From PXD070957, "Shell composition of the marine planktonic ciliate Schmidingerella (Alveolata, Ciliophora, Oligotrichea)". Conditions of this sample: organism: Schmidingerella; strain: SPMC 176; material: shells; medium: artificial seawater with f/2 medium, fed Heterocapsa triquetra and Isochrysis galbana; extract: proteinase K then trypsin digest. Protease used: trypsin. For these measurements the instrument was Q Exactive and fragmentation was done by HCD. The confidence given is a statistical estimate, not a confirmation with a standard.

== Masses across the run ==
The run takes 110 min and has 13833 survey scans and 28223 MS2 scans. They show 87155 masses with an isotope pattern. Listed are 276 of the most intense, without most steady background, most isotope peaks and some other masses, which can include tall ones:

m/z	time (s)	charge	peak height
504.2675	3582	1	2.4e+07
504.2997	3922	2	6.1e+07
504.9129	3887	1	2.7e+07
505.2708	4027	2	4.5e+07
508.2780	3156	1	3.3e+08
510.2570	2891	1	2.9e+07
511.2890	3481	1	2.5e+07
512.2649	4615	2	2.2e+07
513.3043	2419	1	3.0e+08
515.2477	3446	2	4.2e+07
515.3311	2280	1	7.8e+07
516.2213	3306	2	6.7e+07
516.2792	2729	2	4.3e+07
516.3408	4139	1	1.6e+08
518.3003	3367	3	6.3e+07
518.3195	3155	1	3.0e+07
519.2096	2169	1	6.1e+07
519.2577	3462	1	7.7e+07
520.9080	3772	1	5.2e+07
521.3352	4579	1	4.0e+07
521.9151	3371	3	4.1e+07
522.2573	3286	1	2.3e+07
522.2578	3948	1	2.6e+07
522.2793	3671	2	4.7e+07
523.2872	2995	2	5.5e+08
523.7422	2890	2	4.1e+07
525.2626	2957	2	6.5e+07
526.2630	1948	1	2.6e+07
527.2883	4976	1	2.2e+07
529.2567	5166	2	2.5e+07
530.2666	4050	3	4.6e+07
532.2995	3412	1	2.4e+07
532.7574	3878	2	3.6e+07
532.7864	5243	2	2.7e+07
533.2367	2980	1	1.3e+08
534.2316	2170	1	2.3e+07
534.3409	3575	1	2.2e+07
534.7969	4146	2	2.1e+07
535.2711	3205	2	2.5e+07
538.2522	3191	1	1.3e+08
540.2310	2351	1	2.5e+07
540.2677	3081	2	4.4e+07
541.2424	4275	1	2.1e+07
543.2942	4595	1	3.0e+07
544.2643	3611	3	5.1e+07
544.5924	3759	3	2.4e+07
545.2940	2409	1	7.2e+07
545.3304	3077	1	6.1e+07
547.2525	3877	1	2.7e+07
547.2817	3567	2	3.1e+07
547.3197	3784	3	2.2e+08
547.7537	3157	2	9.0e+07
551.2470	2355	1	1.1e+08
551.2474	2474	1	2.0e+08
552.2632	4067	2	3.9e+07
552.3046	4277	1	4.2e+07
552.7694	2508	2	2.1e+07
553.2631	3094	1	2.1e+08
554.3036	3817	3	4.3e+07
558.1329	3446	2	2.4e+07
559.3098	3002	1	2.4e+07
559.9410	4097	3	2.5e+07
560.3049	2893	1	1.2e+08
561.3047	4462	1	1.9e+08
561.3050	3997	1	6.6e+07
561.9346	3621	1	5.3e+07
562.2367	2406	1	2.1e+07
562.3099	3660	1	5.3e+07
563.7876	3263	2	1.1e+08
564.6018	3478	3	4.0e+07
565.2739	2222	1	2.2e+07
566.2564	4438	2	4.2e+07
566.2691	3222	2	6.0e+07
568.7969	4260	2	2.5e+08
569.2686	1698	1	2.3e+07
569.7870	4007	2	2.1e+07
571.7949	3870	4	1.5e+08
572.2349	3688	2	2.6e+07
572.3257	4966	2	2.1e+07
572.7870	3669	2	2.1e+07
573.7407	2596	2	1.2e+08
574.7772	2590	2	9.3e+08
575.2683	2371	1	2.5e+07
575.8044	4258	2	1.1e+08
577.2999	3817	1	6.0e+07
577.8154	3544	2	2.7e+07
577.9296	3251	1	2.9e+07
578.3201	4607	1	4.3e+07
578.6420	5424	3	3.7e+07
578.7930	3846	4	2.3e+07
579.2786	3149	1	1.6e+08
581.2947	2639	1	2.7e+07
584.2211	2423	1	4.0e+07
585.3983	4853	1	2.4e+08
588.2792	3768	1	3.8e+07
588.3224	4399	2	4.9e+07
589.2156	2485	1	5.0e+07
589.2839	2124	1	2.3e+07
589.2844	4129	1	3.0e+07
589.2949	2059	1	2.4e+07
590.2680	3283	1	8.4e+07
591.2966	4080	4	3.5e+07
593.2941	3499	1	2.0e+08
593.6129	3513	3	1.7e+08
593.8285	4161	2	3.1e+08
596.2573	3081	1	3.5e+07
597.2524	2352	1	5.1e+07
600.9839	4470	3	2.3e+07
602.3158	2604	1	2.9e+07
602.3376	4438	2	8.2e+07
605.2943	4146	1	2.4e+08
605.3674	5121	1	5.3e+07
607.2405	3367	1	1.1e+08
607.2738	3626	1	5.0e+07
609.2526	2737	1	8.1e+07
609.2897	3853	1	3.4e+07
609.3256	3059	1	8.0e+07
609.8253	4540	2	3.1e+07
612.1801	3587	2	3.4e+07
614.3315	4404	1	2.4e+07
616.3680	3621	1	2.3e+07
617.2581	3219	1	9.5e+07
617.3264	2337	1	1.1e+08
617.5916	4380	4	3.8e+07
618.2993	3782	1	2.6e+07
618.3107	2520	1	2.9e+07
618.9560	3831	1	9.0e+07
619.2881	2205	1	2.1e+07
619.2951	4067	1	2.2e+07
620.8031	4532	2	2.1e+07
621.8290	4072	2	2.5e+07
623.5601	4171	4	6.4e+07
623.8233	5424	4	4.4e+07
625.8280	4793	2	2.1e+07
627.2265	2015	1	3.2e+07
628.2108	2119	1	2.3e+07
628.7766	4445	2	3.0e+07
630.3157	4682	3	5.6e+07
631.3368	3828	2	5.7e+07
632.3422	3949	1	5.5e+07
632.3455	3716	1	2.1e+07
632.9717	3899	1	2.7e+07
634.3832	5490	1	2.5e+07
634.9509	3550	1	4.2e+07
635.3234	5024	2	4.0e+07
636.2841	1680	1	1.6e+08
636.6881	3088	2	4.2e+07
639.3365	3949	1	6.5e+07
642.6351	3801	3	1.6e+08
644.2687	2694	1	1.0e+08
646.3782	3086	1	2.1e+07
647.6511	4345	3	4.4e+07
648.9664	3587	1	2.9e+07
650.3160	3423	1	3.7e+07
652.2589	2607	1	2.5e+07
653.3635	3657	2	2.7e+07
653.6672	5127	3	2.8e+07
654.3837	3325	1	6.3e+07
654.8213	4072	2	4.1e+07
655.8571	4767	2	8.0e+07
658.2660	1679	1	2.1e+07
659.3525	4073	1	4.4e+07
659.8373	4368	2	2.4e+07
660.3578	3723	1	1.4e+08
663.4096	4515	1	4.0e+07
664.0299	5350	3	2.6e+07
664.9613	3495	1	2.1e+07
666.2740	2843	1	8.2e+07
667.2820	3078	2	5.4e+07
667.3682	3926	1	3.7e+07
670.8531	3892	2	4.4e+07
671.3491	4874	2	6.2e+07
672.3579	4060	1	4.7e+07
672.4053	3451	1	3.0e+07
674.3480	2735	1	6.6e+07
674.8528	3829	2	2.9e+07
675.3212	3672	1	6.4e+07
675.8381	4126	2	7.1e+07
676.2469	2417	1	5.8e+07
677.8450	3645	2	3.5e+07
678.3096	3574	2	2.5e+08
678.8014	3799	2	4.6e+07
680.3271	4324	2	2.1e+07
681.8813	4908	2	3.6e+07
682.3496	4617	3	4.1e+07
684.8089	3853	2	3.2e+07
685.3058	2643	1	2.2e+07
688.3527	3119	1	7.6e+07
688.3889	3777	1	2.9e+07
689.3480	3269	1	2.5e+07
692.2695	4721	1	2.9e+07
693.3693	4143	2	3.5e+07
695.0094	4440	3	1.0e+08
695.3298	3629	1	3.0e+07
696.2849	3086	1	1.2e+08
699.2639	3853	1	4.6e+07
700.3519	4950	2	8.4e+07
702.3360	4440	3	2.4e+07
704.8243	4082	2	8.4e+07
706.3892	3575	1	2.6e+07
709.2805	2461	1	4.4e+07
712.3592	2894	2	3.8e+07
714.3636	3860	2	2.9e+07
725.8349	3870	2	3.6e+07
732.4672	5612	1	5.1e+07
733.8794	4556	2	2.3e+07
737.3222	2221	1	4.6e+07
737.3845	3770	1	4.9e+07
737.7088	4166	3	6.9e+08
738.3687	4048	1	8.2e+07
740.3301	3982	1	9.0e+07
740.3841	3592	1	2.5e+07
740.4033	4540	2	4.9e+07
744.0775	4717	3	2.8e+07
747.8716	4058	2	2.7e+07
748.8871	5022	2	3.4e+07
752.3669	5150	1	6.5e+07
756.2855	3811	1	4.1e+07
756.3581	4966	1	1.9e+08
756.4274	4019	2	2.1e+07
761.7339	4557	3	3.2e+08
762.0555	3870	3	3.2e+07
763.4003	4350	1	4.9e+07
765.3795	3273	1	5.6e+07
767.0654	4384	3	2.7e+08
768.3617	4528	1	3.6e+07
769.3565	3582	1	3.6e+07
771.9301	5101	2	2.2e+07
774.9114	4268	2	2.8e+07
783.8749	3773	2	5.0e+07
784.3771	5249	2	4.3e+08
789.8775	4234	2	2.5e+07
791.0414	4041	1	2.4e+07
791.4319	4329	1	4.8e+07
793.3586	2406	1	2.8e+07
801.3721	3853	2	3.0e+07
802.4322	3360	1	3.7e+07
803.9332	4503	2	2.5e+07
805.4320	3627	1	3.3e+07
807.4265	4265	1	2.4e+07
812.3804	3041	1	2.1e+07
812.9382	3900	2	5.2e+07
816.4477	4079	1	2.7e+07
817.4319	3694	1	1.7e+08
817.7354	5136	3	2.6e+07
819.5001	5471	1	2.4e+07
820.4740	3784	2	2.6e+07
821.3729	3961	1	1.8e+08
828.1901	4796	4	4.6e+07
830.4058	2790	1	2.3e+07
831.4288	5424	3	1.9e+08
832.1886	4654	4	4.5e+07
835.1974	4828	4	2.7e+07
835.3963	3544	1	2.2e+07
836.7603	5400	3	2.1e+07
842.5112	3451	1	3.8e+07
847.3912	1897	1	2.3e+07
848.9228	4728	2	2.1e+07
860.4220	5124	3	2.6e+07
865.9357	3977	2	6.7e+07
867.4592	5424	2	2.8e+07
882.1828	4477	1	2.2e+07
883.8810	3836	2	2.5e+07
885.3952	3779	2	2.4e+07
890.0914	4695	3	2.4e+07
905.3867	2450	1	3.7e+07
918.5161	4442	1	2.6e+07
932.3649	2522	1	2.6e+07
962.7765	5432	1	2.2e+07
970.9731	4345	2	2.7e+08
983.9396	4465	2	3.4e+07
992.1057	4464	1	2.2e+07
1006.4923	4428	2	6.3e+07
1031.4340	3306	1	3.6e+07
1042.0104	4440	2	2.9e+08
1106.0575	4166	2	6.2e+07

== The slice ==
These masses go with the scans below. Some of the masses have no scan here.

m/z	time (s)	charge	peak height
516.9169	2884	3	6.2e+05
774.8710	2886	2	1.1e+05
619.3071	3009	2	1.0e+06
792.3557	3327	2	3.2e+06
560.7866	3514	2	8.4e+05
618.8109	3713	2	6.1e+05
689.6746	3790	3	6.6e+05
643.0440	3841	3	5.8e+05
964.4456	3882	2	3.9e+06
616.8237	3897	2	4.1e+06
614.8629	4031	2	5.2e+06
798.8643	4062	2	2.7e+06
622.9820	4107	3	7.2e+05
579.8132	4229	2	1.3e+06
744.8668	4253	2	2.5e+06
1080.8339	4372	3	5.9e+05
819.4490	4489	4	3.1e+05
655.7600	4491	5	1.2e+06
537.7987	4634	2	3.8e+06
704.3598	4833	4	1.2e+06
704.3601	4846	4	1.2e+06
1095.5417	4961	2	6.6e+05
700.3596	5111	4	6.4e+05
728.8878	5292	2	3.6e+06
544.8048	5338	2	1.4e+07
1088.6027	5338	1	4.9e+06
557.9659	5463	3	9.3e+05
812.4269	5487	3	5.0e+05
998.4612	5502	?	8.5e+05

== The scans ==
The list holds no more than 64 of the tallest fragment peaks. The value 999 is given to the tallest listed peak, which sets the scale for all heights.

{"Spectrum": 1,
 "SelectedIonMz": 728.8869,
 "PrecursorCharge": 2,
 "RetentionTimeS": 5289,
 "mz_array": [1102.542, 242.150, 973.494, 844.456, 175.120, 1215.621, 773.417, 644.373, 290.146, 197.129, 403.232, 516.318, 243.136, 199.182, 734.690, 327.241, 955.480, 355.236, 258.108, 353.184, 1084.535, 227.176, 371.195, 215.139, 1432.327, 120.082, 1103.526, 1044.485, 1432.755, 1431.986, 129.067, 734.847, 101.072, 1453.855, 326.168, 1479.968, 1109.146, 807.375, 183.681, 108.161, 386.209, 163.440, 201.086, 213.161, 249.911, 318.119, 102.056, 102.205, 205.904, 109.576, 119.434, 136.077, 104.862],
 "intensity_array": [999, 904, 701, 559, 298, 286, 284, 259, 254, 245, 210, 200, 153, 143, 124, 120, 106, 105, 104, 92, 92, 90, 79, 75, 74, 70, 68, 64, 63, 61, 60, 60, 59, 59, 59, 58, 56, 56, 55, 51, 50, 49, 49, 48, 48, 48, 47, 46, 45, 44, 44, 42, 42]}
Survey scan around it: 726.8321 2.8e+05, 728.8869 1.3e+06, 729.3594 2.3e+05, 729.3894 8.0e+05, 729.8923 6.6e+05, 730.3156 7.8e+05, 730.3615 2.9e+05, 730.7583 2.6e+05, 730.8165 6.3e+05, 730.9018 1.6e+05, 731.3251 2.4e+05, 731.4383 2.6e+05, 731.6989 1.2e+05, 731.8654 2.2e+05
Ions assigned:
175.12: y1
290.15: y2
403.23: y3
516.32: y4
644.37: y5
773.42: y6
844.46: y7
973.49: y8
1102.54: y9
1215.62: y10
129.07: b2
242.15: b3
355.24: b4
386.21: y3-NH3
955.48: y8-H2O
1084.54: y9-H2O
101.07: a2
327.24: a4
199.18: internal LL-CO
201.09: internal EA
215.14: internal LE-CO
227.18: internal LL
243.14: internal LE
258.11: internal EQ
353.18: internal EQL-H2O
371.20: internal EQL
102.06: immonium E
Sequence: GALLEEAEQLLDR
Assignment confidence: 99%
Competing matches: -

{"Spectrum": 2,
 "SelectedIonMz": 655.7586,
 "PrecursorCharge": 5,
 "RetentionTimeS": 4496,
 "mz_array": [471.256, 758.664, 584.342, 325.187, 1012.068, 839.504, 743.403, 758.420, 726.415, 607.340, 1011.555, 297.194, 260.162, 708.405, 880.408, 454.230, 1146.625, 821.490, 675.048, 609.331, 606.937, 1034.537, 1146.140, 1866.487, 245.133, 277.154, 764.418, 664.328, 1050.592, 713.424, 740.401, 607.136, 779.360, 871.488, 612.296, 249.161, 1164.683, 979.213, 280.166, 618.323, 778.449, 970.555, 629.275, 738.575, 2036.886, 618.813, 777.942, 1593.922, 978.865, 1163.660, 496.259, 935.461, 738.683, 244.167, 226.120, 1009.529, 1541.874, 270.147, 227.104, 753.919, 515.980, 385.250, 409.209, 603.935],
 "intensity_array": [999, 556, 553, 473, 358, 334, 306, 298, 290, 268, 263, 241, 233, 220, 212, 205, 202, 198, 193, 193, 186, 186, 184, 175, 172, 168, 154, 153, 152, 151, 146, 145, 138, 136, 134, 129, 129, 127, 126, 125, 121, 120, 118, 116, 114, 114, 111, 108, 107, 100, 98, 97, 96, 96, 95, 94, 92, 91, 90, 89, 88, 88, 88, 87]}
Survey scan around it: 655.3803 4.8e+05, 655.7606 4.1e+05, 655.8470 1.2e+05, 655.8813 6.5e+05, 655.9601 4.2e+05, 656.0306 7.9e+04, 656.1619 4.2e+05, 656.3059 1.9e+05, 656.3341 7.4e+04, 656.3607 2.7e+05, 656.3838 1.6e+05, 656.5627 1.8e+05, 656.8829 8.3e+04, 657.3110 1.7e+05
Ions assigned:
743.40: y6
871.49: y7
970.56: y8
607.34: y10 2+
713.42: y12 2+
777.94: y13 2+
1011.56: y17 2+
708.41: y18 3+
1146.14: y20 2+
764.42: y20 3+
606.94: y28 5+
245.13: b2
618.32: b13-H2O 2+
618.81: b13-NH3 2+
607.14: y28 5+ isotope
778.45: y13 2+ isotope
Sequence: MIPGGLSEAKPATPEIQEIVDKVKPQLEEK
Assignment confidence: 90%
Competing matches: -

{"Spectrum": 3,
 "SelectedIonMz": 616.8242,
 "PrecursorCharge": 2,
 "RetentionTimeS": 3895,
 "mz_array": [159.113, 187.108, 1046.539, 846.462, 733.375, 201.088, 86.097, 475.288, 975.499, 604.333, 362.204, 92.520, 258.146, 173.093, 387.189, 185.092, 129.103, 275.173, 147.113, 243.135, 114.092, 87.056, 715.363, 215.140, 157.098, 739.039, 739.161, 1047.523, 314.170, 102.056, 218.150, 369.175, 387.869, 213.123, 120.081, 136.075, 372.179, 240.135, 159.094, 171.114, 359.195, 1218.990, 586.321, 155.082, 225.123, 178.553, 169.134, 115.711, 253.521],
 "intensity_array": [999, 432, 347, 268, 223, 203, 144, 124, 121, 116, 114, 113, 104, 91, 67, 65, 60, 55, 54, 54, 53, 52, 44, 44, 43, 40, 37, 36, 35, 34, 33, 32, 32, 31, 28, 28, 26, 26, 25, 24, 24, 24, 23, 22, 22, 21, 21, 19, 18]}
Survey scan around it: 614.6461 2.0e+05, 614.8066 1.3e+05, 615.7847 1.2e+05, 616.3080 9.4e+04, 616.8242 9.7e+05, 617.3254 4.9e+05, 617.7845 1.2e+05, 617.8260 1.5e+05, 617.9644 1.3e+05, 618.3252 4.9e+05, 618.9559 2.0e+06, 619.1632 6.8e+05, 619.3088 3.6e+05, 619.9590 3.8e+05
Ions assigned:
147.11: y1
218.15: y2
275.17: y3
362.20: y4
475.29: y5
604.33: y6
733.38: y7
846.46: y8
975.50: y9
1046.54: y10
187.11: b2
258.15: b3
387.19: b4
129.10: y1-H2O
586.32: y6-H2O
715.36: y7-H2O
240.14: b3-H2O
369.18: b4-H2O
159.11: a2
359.20: a4
171.11: internal VA
173.09: internal AE-CO
201.09: internal AE
215.14: internal EL-CO
225.12: internal EL-H2O
243.14: internal EL
314.17: internal AEL
372.18: internal ELE
86.10: immonium L/I
102.06: immonium E
Sequence: SVAELEELSGAK
Assignment confidence: 99%
Competing matches: -

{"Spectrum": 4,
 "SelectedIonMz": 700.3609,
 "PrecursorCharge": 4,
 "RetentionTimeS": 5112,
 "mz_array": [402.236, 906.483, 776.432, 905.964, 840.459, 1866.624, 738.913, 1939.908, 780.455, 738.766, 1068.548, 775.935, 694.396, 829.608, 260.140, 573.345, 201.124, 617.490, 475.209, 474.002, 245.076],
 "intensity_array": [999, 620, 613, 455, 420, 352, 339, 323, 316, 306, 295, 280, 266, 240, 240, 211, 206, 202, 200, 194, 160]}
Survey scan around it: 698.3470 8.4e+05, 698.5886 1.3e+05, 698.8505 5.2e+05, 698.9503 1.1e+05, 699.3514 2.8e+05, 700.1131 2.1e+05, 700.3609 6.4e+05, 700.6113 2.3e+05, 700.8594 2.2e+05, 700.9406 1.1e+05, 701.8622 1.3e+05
Ions assigned:
402.24: y4
573.35: y10 2+
694.40: y12 2+
775.94: y13 2+
840.46: y14 2+
905.96: y15 2+
1068.55: y18-H2O 2+
776.43: y13 2+ isotope
Sequence: GITWGEETLMEYLENPKKYIPGTK via the M+1 peak
Assignment confidence: 90%
Competing matches: -

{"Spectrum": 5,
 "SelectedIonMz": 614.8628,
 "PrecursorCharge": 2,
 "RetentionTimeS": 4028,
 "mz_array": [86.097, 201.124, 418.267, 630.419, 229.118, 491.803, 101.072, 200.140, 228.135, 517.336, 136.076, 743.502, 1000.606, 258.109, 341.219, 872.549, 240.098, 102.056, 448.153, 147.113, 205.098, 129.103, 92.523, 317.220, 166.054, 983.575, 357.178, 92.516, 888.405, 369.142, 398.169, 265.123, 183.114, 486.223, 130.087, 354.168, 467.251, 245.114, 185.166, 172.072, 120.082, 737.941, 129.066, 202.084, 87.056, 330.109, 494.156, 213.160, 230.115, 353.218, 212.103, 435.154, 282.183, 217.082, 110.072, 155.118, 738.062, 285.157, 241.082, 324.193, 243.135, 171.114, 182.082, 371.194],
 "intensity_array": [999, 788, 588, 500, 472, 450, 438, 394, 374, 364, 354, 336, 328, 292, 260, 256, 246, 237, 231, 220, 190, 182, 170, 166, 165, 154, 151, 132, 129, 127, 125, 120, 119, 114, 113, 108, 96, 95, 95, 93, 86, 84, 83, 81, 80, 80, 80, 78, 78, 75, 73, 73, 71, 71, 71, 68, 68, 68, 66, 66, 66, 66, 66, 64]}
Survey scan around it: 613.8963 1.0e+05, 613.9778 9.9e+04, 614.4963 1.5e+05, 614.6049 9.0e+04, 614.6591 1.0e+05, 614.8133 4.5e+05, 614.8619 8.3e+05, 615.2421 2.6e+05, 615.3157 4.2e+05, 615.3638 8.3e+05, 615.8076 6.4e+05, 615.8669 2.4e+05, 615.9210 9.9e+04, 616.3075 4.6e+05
Ions assigned:
147.11: y1
317.22: y3
418.27: y4
517.34: y5
630.42: y6
743.50: y7
872.55: y8
1000.61: y9
229.12: b2
357.18: b3
486.22: b4
129.10: y1-H2O
130.09: y1-NH3
983.58: y9-NH3
491.80: y9-H2O 2+
201.12: a2
171.11: internal GI
185.17: internal LV-CO
213.16: internal LV
230.12: internal EQ-CO
240.10: internal EQ-H2O
243.14: internal EI
258.11: internal EQ
371.19: internal QEI
86.10: immonium L/I
101.07: immonium Q
102.06: immonium E
Sequence: VEQEILVTGIK
Assignment confidence: 99%
Competing matches: -

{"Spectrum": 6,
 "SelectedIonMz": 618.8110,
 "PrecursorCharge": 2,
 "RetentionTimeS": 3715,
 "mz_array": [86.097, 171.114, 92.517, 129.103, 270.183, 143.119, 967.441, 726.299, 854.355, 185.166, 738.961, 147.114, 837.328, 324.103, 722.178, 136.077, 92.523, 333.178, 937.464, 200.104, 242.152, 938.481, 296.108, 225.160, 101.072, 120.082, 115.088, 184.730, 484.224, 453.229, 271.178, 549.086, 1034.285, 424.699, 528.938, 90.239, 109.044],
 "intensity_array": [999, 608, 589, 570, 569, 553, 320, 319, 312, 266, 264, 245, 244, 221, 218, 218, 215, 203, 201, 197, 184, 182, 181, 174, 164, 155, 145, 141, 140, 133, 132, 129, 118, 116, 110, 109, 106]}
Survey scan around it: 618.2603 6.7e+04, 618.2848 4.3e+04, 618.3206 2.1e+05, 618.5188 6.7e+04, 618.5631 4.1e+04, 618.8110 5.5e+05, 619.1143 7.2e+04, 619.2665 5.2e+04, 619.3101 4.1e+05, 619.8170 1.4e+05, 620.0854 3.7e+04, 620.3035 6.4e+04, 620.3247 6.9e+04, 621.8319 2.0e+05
Ions assigned:
147.11: y1
333.18: y3
726.30: y6
854.36: y7
967.44: y8
484.22: y8 2+
171.11: b2
270.18: b3
129.10: y1-H2O
837.33: y7-NH3
143.12: a2
242.15: internal IQ
86.10: immonium L/I
101.07: immonium Q
136.08: immonium Y
Sequence: GLVIQDYDADK
Assignment confidence: 99%
Competing matches: -

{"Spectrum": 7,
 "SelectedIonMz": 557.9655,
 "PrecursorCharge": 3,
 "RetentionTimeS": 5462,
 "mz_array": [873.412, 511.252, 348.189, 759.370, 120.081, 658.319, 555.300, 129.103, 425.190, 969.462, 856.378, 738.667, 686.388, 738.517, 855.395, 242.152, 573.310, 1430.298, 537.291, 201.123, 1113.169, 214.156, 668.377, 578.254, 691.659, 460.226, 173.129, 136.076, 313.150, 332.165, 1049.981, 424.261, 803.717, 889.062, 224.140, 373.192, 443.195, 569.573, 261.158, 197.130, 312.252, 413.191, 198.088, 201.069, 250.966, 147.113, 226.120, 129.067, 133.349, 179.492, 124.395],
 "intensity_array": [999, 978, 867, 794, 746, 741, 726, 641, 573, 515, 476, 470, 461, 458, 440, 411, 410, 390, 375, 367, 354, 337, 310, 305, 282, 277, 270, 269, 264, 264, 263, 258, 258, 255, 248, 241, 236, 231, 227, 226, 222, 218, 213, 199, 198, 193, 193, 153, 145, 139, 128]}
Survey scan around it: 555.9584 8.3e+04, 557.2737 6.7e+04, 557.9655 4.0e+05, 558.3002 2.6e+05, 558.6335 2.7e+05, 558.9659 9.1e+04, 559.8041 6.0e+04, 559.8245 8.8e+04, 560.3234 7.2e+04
Ions assigned:
147.11: y1
261.16: y2
348.19: y3
511.25: y4
658.32: y5
759.37: y6
873.41: y7
242.15: b2
373.19: b3
460.23: b4
573.31: b5
686.39: b6
129.10: y1-H2O
855.40: y7-H2O
856.38: y7-NH3
969.46: y8-NH3
224.14: b2-H2O
443.20: b4-NH3
555.30: b5-H2O
668.38: b6-H2O
214.16: a2
173.13: internal SL-CO
201.12: internal SL
332.17: internal LMS
120.08: immonium F
136.08: immonium Y
Sequence: QLMSLIINTFYSNK
Assignment confidence: 99%
Competing matches: -

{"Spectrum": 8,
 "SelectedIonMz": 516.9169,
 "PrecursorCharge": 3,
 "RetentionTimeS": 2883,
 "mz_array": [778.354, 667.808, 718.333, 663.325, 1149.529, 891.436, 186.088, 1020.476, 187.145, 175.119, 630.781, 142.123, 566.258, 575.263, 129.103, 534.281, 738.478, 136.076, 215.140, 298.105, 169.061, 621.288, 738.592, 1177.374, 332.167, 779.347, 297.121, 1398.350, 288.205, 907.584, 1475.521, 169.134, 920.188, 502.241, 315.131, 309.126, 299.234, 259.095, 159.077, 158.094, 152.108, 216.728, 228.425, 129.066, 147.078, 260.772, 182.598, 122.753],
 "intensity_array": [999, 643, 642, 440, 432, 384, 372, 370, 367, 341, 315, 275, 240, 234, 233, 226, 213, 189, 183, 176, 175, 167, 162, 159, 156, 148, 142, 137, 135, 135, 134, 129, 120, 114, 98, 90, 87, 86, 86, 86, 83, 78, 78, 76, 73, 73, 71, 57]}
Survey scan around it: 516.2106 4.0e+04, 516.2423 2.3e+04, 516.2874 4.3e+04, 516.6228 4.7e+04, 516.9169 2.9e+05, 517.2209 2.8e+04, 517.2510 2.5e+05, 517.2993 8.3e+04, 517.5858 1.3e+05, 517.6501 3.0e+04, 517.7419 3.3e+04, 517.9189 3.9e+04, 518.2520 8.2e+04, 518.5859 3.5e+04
Ions assigned:
175.12: y1
152.11: y2 2+
534.28: y4
663.33: y5
332.17: y5 2+
778.35: y6
891.44: y7
1020.48: y8
1149.53: y9
575.26: y9 2+
667.81: y11 2+
718.33: y12 2+
215.14: b2
158.09: y1-NH3
566.26: y9-H2O 2+
630.78: y10-NH3 2+
187.15: a2
159.08: internal TG
186.09: internal GQ
259.10: internal EE
297.12: internal GQE-H2O
315.13: internal GQE
Sequence: LTGQEEIDEAC(cam)KR
Assignment confidence: 99%
Competing matches: -

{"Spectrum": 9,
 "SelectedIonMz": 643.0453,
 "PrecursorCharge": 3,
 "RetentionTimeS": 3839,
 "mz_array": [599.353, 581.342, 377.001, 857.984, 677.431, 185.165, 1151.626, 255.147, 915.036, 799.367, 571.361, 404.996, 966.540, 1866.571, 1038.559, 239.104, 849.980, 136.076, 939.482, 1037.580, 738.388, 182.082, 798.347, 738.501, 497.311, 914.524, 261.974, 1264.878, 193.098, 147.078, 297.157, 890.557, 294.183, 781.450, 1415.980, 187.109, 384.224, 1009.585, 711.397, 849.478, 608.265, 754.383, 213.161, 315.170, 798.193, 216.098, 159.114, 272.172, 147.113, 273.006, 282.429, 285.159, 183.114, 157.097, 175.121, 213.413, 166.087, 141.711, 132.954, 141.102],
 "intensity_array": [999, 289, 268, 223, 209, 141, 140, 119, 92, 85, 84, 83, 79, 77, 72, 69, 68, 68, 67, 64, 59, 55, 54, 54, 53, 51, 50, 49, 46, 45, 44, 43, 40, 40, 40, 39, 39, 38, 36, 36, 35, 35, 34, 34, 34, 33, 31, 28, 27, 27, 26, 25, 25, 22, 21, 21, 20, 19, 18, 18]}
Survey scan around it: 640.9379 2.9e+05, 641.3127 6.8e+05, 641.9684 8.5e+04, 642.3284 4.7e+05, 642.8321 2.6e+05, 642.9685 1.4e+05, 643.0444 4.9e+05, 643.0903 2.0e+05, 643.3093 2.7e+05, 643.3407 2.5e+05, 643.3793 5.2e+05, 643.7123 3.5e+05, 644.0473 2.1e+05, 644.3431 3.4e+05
Ions assigned:
147.11: y1
294.18: y2
677.43: y6
890.56: y8
857.98: y17 2+
914.52: y18 2+
213.16: b2
966.54: b10
1037.58: b11
1151.63: b12
849.48: y17-NH3 2+
185.17: a2
1009.59: a11
285.16: internal ANV
849.98: y17-NH3 2+ isotope
Sequence: VLDAVRGSPAANVGVKVFK
Assignment confidence: 90%
Competing matches: -

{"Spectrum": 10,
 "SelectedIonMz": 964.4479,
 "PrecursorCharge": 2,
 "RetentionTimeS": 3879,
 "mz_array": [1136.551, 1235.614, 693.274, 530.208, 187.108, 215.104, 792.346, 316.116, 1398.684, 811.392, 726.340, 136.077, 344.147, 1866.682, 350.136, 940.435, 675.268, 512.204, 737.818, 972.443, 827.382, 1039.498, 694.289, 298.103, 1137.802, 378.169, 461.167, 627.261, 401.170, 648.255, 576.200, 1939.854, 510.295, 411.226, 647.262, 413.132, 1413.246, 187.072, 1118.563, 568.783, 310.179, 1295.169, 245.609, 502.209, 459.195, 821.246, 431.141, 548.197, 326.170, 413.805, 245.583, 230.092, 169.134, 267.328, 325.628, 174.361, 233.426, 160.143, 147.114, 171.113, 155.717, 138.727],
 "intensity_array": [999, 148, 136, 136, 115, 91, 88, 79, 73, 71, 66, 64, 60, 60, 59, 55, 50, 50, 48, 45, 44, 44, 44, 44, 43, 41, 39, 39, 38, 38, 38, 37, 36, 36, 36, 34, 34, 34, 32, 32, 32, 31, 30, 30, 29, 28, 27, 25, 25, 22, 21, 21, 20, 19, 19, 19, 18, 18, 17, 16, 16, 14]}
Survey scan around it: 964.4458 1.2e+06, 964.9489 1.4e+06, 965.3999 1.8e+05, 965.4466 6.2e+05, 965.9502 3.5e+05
Ions assigned:
147.11: y1
310.18: y2
411.23: y3
510.30: y4
811.39: y7
940.44: y8
1039.50: y9
1136.55: y10
568.78: y10 2+
1235.61: y11
1398.68: y12
215.10: b2
344.15: b3
401.17: b4
530.21: b5
693.27: b6
792.35: b7
512.20: b5-H2O
675.27: b6-H2O
187.11: a2
187.07: internal EG
298.10: internal EGE-H2O
316.12: internal EGE
326.17: internal PVE
350.14: internal GEY
431.14: internal EGDE
627.26: internal PVEGDE
136.08: immonium Y
Sequence: DVEGEYVPVEGDEVTYK
Assignment confidence: 99%
Competing matches: -

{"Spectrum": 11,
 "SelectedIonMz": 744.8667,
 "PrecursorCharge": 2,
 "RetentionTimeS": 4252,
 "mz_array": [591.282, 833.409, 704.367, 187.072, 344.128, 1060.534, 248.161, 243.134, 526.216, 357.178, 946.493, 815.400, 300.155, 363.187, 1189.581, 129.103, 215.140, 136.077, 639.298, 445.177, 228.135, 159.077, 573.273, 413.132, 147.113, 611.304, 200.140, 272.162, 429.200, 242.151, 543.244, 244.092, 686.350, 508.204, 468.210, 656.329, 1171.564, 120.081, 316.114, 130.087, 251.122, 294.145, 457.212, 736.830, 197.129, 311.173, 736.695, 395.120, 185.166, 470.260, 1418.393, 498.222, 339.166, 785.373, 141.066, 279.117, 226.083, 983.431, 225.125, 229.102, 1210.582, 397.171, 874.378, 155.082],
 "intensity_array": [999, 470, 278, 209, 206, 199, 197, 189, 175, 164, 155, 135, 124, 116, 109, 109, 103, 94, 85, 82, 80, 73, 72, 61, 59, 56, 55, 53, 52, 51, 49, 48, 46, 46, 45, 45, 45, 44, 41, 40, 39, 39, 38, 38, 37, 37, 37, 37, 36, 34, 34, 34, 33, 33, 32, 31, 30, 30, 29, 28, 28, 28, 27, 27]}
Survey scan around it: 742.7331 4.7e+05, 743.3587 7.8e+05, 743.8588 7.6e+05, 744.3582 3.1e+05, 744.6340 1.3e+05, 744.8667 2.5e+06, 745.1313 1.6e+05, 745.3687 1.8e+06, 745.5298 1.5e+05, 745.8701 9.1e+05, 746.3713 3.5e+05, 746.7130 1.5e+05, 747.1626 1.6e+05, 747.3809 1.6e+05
Ions assigned:
147.11: y1
248.16: y2
363.19: y3
591.28: y5
704.37: y6
833.41: y7
946.49: y8
1060.53: y9
1189.58: y10
187.07: b2
300.16: b3
429.20: b4
543.24: b5
656.33: b6
785.37: b7
129.10: y1-H2O
130.09: y1-NH3
573.27: y5-H2O
686.35: y6-H2O
815.40: y7-H2O
1171.56: y10-H2O
526.22: b5-NH3
639.30: b6-NH3
159.08: a2
272.16: a3
200.14: internal NI-CO
215.14: internal EI-CO
225.13: internal EI-H2O
226.08: internal EN-H2O
228.14: internal NI
229.10: internal PM
243.13: internal EI
244.09: internal EN
339.17: internal IEN-H2O
344.13: internal PMD
357.18: internal IEN
445.18: internal PMDT
457.21: internal LPMD
470.26: internal IENI
Sequence: GEIENIELPMDTK
Assignment confidence: 99%
Competing matches: -

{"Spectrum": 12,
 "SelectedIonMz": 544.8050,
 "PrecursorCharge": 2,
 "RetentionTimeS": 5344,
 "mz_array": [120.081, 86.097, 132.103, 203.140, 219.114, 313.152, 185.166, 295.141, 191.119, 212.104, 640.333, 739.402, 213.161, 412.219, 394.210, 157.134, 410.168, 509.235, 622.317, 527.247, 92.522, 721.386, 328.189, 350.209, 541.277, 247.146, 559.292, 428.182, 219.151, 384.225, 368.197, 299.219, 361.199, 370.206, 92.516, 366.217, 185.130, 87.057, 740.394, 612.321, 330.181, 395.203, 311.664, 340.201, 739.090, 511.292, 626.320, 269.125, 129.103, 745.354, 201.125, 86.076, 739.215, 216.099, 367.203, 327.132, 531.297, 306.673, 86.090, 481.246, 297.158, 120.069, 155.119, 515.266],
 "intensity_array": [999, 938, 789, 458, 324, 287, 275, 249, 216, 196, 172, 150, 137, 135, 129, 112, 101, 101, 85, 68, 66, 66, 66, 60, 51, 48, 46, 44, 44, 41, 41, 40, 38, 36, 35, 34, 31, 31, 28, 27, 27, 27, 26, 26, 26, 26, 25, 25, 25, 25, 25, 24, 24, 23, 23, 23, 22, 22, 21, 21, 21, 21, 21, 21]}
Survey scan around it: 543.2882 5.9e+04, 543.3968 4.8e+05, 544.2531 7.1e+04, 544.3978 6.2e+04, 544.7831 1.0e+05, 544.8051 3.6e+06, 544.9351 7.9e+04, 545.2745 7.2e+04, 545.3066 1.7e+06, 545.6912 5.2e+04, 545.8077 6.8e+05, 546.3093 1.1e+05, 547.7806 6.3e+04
Ions assigned:
132.10: y1
203.14: y2
350.21: y3
213.16: b2
328.19: b3
640.33: b6
739.40: b7
185.13: y2-H2O
622.32: b6-H2O
721.39: b7-H2O
185.17: a2
191.12: internal FA-CO
201.13: internal TV
212.10: internal PN
216.10: internal NT
219.11: internal FA
219.15: internal VF-CO
247.15: internal VF
295.14: internal PNT-H2O
313.15: internal PNT
327.13: internal DPN
412.22: internal PNTV
428.18: internal DPNT
559.29: internal PNTVF
86.10: immonium L/I
87.06: immonium N
120.08: immonium F
Sequence: VLDPNTVFAL
Assignment confidence: 99%
Competing matches: -

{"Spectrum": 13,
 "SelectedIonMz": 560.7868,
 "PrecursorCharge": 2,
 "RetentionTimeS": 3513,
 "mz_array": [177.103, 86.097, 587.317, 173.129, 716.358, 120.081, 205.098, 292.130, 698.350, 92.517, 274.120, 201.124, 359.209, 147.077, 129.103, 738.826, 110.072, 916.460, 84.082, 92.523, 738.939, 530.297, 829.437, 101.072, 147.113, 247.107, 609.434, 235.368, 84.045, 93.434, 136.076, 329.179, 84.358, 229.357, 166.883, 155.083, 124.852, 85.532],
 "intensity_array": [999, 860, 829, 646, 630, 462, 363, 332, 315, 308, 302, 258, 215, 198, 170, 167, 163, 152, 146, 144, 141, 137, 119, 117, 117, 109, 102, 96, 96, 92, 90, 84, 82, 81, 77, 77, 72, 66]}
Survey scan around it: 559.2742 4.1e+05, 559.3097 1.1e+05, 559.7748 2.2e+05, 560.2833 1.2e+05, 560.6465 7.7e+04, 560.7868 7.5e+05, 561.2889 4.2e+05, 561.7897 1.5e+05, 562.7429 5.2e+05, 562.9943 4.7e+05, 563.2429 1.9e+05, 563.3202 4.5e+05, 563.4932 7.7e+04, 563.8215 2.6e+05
Ions assigned:
147.11: y1
530.30: y5
587.32: y6
716.36: y7
829.44: y8
916.46: y9
205.10: b2
292.13: b3
129.10: y1-H2O
201.12: y2-NH3
329.18: y3-NH3
698.35: y7-H2O
274.12: b3-H2O
177.10: a2
155.08: internal GP
84.05: immonium E-H2O
84.08: immonium K-NH3
86.10: immonium L/I
101.07: immonium Q
120.08: immonium F
Sequence: GFSIEGPSQAK
Assignment confidence: 99%
Competing matches: -

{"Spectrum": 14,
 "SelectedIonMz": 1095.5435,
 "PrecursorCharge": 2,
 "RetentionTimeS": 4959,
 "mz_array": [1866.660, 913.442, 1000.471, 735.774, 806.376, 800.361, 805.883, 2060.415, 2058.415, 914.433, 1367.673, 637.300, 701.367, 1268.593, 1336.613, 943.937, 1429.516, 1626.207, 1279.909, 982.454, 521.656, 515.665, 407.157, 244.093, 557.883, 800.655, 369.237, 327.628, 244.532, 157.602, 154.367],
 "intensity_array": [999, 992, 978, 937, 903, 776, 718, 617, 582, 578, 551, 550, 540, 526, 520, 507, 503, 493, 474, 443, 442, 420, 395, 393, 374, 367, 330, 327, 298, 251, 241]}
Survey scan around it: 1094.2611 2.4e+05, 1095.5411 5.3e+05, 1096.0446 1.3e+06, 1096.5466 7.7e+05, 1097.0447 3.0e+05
Ions assigned:
637.30: b6
800.36: b7
913.44: b8
1000.47: b9
1268.59: b12
1367.67: b13
805.88: b15 2+
943.94: b17 2+
982.45: b9-H2O
407.16: internal NEY
Sequence: SPDSLHYISPNGVNEYLTAL
Assignment confidence: 60%
Competing matches: SPDSLHYISPNGVNEYLTAI (30%)

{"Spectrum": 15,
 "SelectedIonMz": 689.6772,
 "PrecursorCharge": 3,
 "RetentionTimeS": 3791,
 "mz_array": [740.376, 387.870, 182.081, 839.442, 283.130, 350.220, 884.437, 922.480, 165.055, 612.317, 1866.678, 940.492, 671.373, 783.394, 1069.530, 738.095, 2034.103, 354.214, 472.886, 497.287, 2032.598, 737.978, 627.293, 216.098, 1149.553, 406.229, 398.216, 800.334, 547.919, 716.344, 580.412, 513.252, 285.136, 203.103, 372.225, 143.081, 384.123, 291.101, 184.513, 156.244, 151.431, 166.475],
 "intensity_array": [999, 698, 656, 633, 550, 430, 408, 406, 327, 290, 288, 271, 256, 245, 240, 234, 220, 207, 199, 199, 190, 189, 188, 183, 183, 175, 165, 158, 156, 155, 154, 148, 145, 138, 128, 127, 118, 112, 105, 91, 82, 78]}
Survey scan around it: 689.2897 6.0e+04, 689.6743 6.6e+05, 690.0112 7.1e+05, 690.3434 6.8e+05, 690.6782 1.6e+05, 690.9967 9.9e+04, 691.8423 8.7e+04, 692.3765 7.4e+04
Ions assigned:
182.08: y1
283.13: y2
783.39: y7
884.44: y8
350.22: b3
497.29: b4
612.32: b5
740.38: b6
839.44: b7
940.49: b8
1069.53: b9
922.48: b8-H2O
143.08: internal AA
203.10: internal TT
216.10: internal NT
285.14: internal HF
372.23: internal KAAT
Sequence: VLHFDQVTENTTEKAATY
Assignment confidence: 99%
Competing matches: -

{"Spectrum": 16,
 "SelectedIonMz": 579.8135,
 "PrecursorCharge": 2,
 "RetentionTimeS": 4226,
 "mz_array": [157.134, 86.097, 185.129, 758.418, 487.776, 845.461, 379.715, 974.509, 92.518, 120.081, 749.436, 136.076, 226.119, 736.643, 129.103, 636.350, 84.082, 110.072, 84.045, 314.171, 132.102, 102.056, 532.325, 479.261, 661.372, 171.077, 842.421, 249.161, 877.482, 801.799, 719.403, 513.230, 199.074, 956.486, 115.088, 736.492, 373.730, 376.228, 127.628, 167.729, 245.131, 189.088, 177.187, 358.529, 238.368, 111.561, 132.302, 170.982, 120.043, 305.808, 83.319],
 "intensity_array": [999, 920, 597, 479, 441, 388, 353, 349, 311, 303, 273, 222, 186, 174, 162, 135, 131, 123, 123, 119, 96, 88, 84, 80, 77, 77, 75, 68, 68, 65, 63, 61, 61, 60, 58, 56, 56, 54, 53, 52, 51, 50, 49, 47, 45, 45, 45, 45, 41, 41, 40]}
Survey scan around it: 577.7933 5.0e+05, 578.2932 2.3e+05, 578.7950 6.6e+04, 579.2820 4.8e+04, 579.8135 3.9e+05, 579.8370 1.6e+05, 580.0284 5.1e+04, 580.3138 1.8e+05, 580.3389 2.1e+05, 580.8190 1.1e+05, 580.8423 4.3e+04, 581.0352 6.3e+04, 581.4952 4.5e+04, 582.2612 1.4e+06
Ions assigned:
132.10: y1
376.23: y3
532.33: y4
661.37: y5
758.42: y6
379.72: y6 2+
845.46: y7
974.51: y8
185.13: b2
314.17: b3
956.49: y8-H2O
157.13: a2
245.13: internal PF
84.05: immonium E-H2O
86.10: immonium L/I
102.06: immonium E
120.08: immonium F
Sequence: ALESPERPFL
Assignment confidence: 99%
Competing matches: -

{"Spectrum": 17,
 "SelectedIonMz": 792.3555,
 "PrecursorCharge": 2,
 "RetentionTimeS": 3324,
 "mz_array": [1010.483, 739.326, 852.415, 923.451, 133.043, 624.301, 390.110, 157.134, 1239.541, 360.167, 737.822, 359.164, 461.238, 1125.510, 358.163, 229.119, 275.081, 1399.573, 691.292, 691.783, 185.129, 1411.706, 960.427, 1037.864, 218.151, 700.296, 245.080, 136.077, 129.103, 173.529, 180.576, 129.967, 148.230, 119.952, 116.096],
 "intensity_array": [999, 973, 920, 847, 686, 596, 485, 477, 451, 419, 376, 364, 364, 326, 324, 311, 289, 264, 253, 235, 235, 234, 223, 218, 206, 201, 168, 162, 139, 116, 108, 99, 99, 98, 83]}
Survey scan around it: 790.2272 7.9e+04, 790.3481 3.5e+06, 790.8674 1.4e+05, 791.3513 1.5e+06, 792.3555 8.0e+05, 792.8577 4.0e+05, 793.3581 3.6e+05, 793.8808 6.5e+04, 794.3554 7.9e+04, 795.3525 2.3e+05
Ions assigned:
218.15: y2
461.24: y4
923.45: y8
1010.48: y9
1125.51: y10
1399.57: y12
700.30: y12 2+
185.13: b2
129.10: y1-H2O
691.29: y12-H2O 2+
691.78: y12-NH3 2+
157.13: a2
390.11: internal C(cam)ND
133.04: immonium C(cam)
Sequence: ALC(cam)NDSSLDFNEAK
Assignment confidence: 99%
Competing matches: -

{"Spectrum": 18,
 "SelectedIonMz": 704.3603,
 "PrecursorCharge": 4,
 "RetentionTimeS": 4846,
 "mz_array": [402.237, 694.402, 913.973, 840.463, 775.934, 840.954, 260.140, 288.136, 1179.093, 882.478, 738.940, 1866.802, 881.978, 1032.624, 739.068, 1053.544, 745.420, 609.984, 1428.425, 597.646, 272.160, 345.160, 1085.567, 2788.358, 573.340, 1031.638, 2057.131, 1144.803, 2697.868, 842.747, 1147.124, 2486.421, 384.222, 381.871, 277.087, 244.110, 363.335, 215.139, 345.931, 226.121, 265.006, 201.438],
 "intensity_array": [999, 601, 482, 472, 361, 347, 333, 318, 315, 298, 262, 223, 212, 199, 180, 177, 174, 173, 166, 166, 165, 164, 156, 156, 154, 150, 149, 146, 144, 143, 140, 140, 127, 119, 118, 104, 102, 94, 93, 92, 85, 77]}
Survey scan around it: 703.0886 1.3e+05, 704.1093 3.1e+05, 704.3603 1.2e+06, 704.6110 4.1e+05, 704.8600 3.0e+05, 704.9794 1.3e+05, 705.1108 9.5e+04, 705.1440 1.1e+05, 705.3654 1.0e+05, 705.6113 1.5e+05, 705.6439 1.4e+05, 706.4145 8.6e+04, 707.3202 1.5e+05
Ions assigned:
402.24: y4
1031.64: y9
573.34: y10 2+
694.40: y12 2+
775.93: y13 2+
840.46: y14 2+
913.97: y15 2+
1085.57: y18 2+
272.16: b3
384.22: y4-H2O
881.98: y15-CH4SO 2+
345.16: internal TWG
882.48: y15-CH4SO 2+ isotope
Sequence: GITWGEETLM(ox)EYLENPKKYIPGTK via the M+1 peak
Assignment confidence: 90%
Competing matches: -

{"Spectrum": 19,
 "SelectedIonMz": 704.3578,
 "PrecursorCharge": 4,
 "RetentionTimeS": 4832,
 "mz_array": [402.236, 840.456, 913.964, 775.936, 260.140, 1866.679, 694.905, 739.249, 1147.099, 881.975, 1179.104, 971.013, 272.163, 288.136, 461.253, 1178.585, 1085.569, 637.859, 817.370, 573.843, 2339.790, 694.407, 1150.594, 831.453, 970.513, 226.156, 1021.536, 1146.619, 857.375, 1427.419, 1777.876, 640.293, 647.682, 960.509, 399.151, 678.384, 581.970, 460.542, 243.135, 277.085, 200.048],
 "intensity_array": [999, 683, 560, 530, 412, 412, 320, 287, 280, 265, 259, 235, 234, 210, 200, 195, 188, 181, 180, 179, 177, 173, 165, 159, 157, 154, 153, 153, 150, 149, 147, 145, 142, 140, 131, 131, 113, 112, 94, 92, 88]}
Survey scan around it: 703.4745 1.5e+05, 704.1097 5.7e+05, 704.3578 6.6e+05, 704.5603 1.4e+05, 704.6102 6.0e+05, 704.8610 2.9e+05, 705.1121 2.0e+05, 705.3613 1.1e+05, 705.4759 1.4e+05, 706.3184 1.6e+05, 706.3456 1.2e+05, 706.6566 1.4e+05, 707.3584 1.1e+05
Ions assigned:
402.24: y4
678.38: y6
637.86: y11 2+
694.41: y12 2+
775.94: y13 2+
840.46: y14 2+
913.96: y15 2+
970.51: y16 2+
1085.57: y18 2+
1178.59: y20 2+
272.16: b3
831.45: y14-H2O 2+
881.98: y15-CH4SO 2+
226.16: internal PK
243.14: internal LE
260.14: internal TW-CO
277.09: internal M(ox)E
288.14: internal TW
694.91: y12 2+ isotope
971.01: y16 2+ isotope
Sequence: GITWGEETLM(ox)EYLENPKKYIPGTK via the M+1 peak
Assignment confidence: 90%
Competing matches: -

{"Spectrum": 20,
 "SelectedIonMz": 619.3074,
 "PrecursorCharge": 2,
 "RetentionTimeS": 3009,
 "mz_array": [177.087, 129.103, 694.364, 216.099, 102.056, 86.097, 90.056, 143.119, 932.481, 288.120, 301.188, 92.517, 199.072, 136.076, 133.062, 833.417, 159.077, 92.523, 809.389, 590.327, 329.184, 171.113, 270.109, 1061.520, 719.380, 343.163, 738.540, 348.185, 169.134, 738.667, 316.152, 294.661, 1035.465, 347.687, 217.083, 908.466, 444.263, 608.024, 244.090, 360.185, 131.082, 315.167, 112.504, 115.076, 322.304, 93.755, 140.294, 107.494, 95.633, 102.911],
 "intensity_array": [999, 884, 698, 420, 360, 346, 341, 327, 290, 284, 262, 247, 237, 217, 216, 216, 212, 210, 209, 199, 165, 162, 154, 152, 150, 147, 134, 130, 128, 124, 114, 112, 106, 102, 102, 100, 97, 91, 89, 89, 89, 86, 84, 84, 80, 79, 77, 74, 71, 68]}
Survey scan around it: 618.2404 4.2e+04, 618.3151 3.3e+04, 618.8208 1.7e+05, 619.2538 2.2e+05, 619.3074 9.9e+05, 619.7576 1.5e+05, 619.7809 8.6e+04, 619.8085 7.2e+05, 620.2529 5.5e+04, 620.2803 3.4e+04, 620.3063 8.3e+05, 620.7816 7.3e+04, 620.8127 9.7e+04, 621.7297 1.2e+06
Ions assigned:
90.06: y1
177.09: y2
171.11: b2
590.33: b5
719.38: b6
360.19: b6 2+
833.42: b8
932.48: b9
1061.52: b10
159.08: y2-H2O
288.12: y3-H2O
444.26: b4-H2O
143.12: a2
316.15: internal VES
343.16: internal EGGV
86.10: immonium L/I
102.06: immonium E
136.08: immonium Y
Sequence: GLKYQEGGVESA
Assignment confidence: 99%
Competing matches: -

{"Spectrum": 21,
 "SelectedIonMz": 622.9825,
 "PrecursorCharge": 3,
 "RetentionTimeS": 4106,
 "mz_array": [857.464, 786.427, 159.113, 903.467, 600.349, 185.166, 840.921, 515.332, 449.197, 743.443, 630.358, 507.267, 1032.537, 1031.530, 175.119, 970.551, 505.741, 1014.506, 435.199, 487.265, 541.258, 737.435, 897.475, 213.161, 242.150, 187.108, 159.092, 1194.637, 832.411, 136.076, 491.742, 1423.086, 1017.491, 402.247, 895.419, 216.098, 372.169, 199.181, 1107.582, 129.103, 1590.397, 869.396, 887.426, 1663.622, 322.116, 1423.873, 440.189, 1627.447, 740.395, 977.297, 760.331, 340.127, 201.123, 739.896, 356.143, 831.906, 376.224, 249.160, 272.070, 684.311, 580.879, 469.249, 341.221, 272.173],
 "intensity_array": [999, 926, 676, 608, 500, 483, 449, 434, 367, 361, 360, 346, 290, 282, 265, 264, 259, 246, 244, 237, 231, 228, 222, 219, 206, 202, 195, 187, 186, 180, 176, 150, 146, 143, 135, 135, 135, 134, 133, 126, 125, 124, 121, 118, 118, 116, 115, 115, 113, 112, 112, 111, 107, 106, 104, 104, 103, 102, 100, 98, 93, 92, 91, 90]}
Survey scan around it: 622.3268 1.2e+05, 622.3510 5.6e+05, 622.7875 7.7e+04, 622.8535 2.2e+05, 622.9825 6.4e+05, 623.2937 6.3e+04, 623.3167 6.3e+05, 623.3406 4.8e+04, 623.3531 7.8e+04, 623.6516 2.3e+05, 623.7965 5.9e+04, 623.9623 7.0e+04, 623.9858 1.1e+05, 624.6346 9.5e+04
Ions assigned:
175.12: y1
272.17: y2
487.27: y4
600.35: y5
786.43: y6
857.46: y7
970.55: y8
1194.64: y10
739.90: y12 2+
840.92: y14 2+
187.11: b2
760.33: b7
449.20: b8 2+
505.74: b9 2+
541.26: b10 2+
469.25: y4-H2O
831.91: y14-H2O 2+
832.41: y14-NH3 2+
440.19: b8-H2O 2+
159.11: a2
216.10: internal NT
322.12: internal DSH-H2O
340.13: internal DSH
372.17: internal SHF
159.09: immonium W
740.40: y12 2+ isotope
Sequence: SVDSHFSHLAWINTPR
Assignment confidence: 99%
Competing matches: -

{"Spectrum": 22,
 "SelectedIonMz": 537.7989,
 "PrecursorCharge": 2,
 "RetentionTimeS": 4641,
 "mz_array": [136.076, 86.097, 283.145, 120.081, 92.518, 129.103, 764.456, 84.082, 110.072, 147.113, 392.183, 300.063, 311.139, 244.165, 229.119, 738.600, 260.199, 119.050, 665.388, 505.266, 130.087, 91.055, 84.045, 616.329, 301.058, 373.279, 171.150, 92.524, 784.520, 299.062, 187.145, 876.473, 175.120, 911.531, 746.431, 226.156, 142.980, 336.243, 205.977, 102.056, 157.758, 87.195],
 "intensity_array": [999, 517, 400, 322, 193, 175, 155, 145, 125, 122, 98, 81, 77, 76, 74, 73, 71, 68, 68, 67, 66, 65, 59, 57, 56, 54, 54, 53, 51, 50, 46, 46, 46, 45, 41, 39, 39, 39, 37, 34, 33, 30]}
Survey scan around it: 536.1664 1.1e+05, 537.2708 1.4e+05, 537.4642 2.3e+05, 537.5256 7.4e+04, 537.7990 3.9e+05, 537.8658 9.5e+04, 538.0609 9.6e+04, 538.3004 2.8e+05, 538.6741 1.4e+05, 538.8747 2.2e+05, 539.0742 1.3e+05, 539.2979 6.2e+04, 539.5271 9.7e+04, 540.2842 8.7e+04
Ions assigned:
147.11: y1
260.20: y2
373.28: y3
665.39: y5
764.46: y6
911.53: y7
311.14: b2
129.10: y1-H2O
130.09: y1-NH3
283.15: a2
229.12: internal VE
392.18: internal VEY
505.27: internal VEYL
84.05: immonium E-H2O
84.08: immonium K-NH3
86.10: immonium L/I
102.06: immonium E
120.08: immonium F
136.08: immonium Y
Sequence: YFVEYLIK
Assignment confidence: 99%
Competing matches: -

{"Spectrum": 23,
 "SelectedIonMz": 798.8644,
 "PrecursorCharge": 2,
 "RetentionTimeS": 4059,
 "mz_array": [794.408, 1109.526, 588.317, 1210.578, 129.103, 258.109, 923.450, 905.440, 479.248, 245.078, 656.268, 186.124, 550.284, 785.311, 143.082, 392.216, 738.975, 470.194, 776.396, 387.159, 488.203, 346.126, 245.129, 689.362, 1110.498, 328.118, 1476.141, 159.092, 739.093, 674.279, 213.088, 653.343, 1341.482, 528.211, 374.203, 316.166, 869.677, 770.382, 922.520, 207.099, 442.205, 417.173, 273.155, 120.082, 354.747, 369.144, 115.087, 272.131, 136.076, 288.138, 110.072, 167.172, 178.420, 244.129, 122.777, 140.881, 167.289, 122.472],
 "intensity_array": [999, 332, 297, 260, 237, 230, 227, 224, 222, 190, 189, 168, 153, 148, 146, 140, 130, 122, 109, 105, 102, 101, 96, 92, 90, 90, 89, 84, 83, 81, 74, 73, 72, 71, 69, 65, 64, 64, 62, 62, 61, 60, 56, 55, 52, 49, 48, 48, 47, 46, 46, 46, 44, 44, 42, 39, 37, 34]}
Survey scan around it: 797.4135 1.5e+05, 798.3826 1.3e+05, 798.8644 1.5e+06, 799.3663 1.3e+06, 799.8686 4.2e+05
Ions assigned:
207.10: y2
392.22: y4
479.25: y5
550.28: y6
794.41: y8
923.45: y9
1109.53: y10
1210.58: y11
143.08: b2
258.11: b3
488.20: b5
674.28: b6
374.20: y4-H2O
776.40: y8-H2O
905.44: y9-H2O
369.14: b4-H2O
470.19: b5-H2O
656.27: b6-H2O
785.31: b7-H2O
115.09: a2
186.12: internal GK
245.08: internal DE
245.13: internal PF
273.16: internal SGK
288.14: internal TW
316.17: internal PFA
328.12: internal DET-H2O
346.13: internal DET
588.32: internal PFASGK
120.08: immonium F
159.09: immonium W
Sequence: AADETWEPFASGKTS
Assignment confidence: 99%
Competing matches: -

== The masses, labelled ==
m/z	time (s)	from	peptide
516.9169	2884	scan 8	LTGQEEIDEAC(cam)KR
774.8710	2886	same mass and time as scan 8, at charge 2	LTGQEEIDEAC(cam)KR
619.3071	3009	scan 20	GLKYQEGGVESA
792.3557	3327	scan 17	ALC(cam)NDSSLDFNEAK
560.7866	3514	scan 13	GFSIEGPSQAK
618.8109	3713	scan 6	GLVIQDYDADK
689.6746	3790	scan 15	VLHFDQVTENTTEKAATY
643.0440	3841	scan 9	VLDAVRGSPAANVGVKVFK
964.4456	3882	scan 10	DVEGEYVPVEGDEVTYK
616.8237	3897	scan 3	SVAELEELSGAK
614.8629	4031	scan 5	VEQEILVTGIK
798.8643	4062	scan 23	AADETWEPFASGKTS
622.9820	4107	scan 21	SVDSHFSHLAWINTPR
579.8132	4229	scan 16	ALESPERPFL
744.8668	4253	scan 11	GEIENIELPMDTK
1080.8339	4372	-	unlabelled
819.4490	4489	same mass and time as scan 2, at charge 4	MIPGGLSEAKPATPEIQEIVDKVKPQLEEK
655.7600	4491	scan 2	MIPGGLSEAKPATPEIQEIVDKVKPQLEEK
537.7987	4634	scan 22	YFVEYLIK
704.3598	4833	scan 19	GITWGEETLM(ox)EYLENPKKYIPGTK via the M+1 peak
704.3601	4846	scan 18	GITWGEETLM(ox)EYLENPKKYIPGTK via the M+1 peak
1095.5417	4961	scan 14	SPDSLHYISPNGVNEYLTAL (I or L uncertain)
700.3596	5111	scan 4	GITWGEETLMEYLENPKKYIPGTK via the M+1 peak
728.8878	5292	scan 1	GALLEEAEQLLDR
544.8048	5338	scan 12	VLDPNTVFAL
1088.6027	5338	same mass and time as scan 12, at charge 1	VLDPNTVFAL
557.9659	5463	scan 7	QLMSLIINTFYSNK
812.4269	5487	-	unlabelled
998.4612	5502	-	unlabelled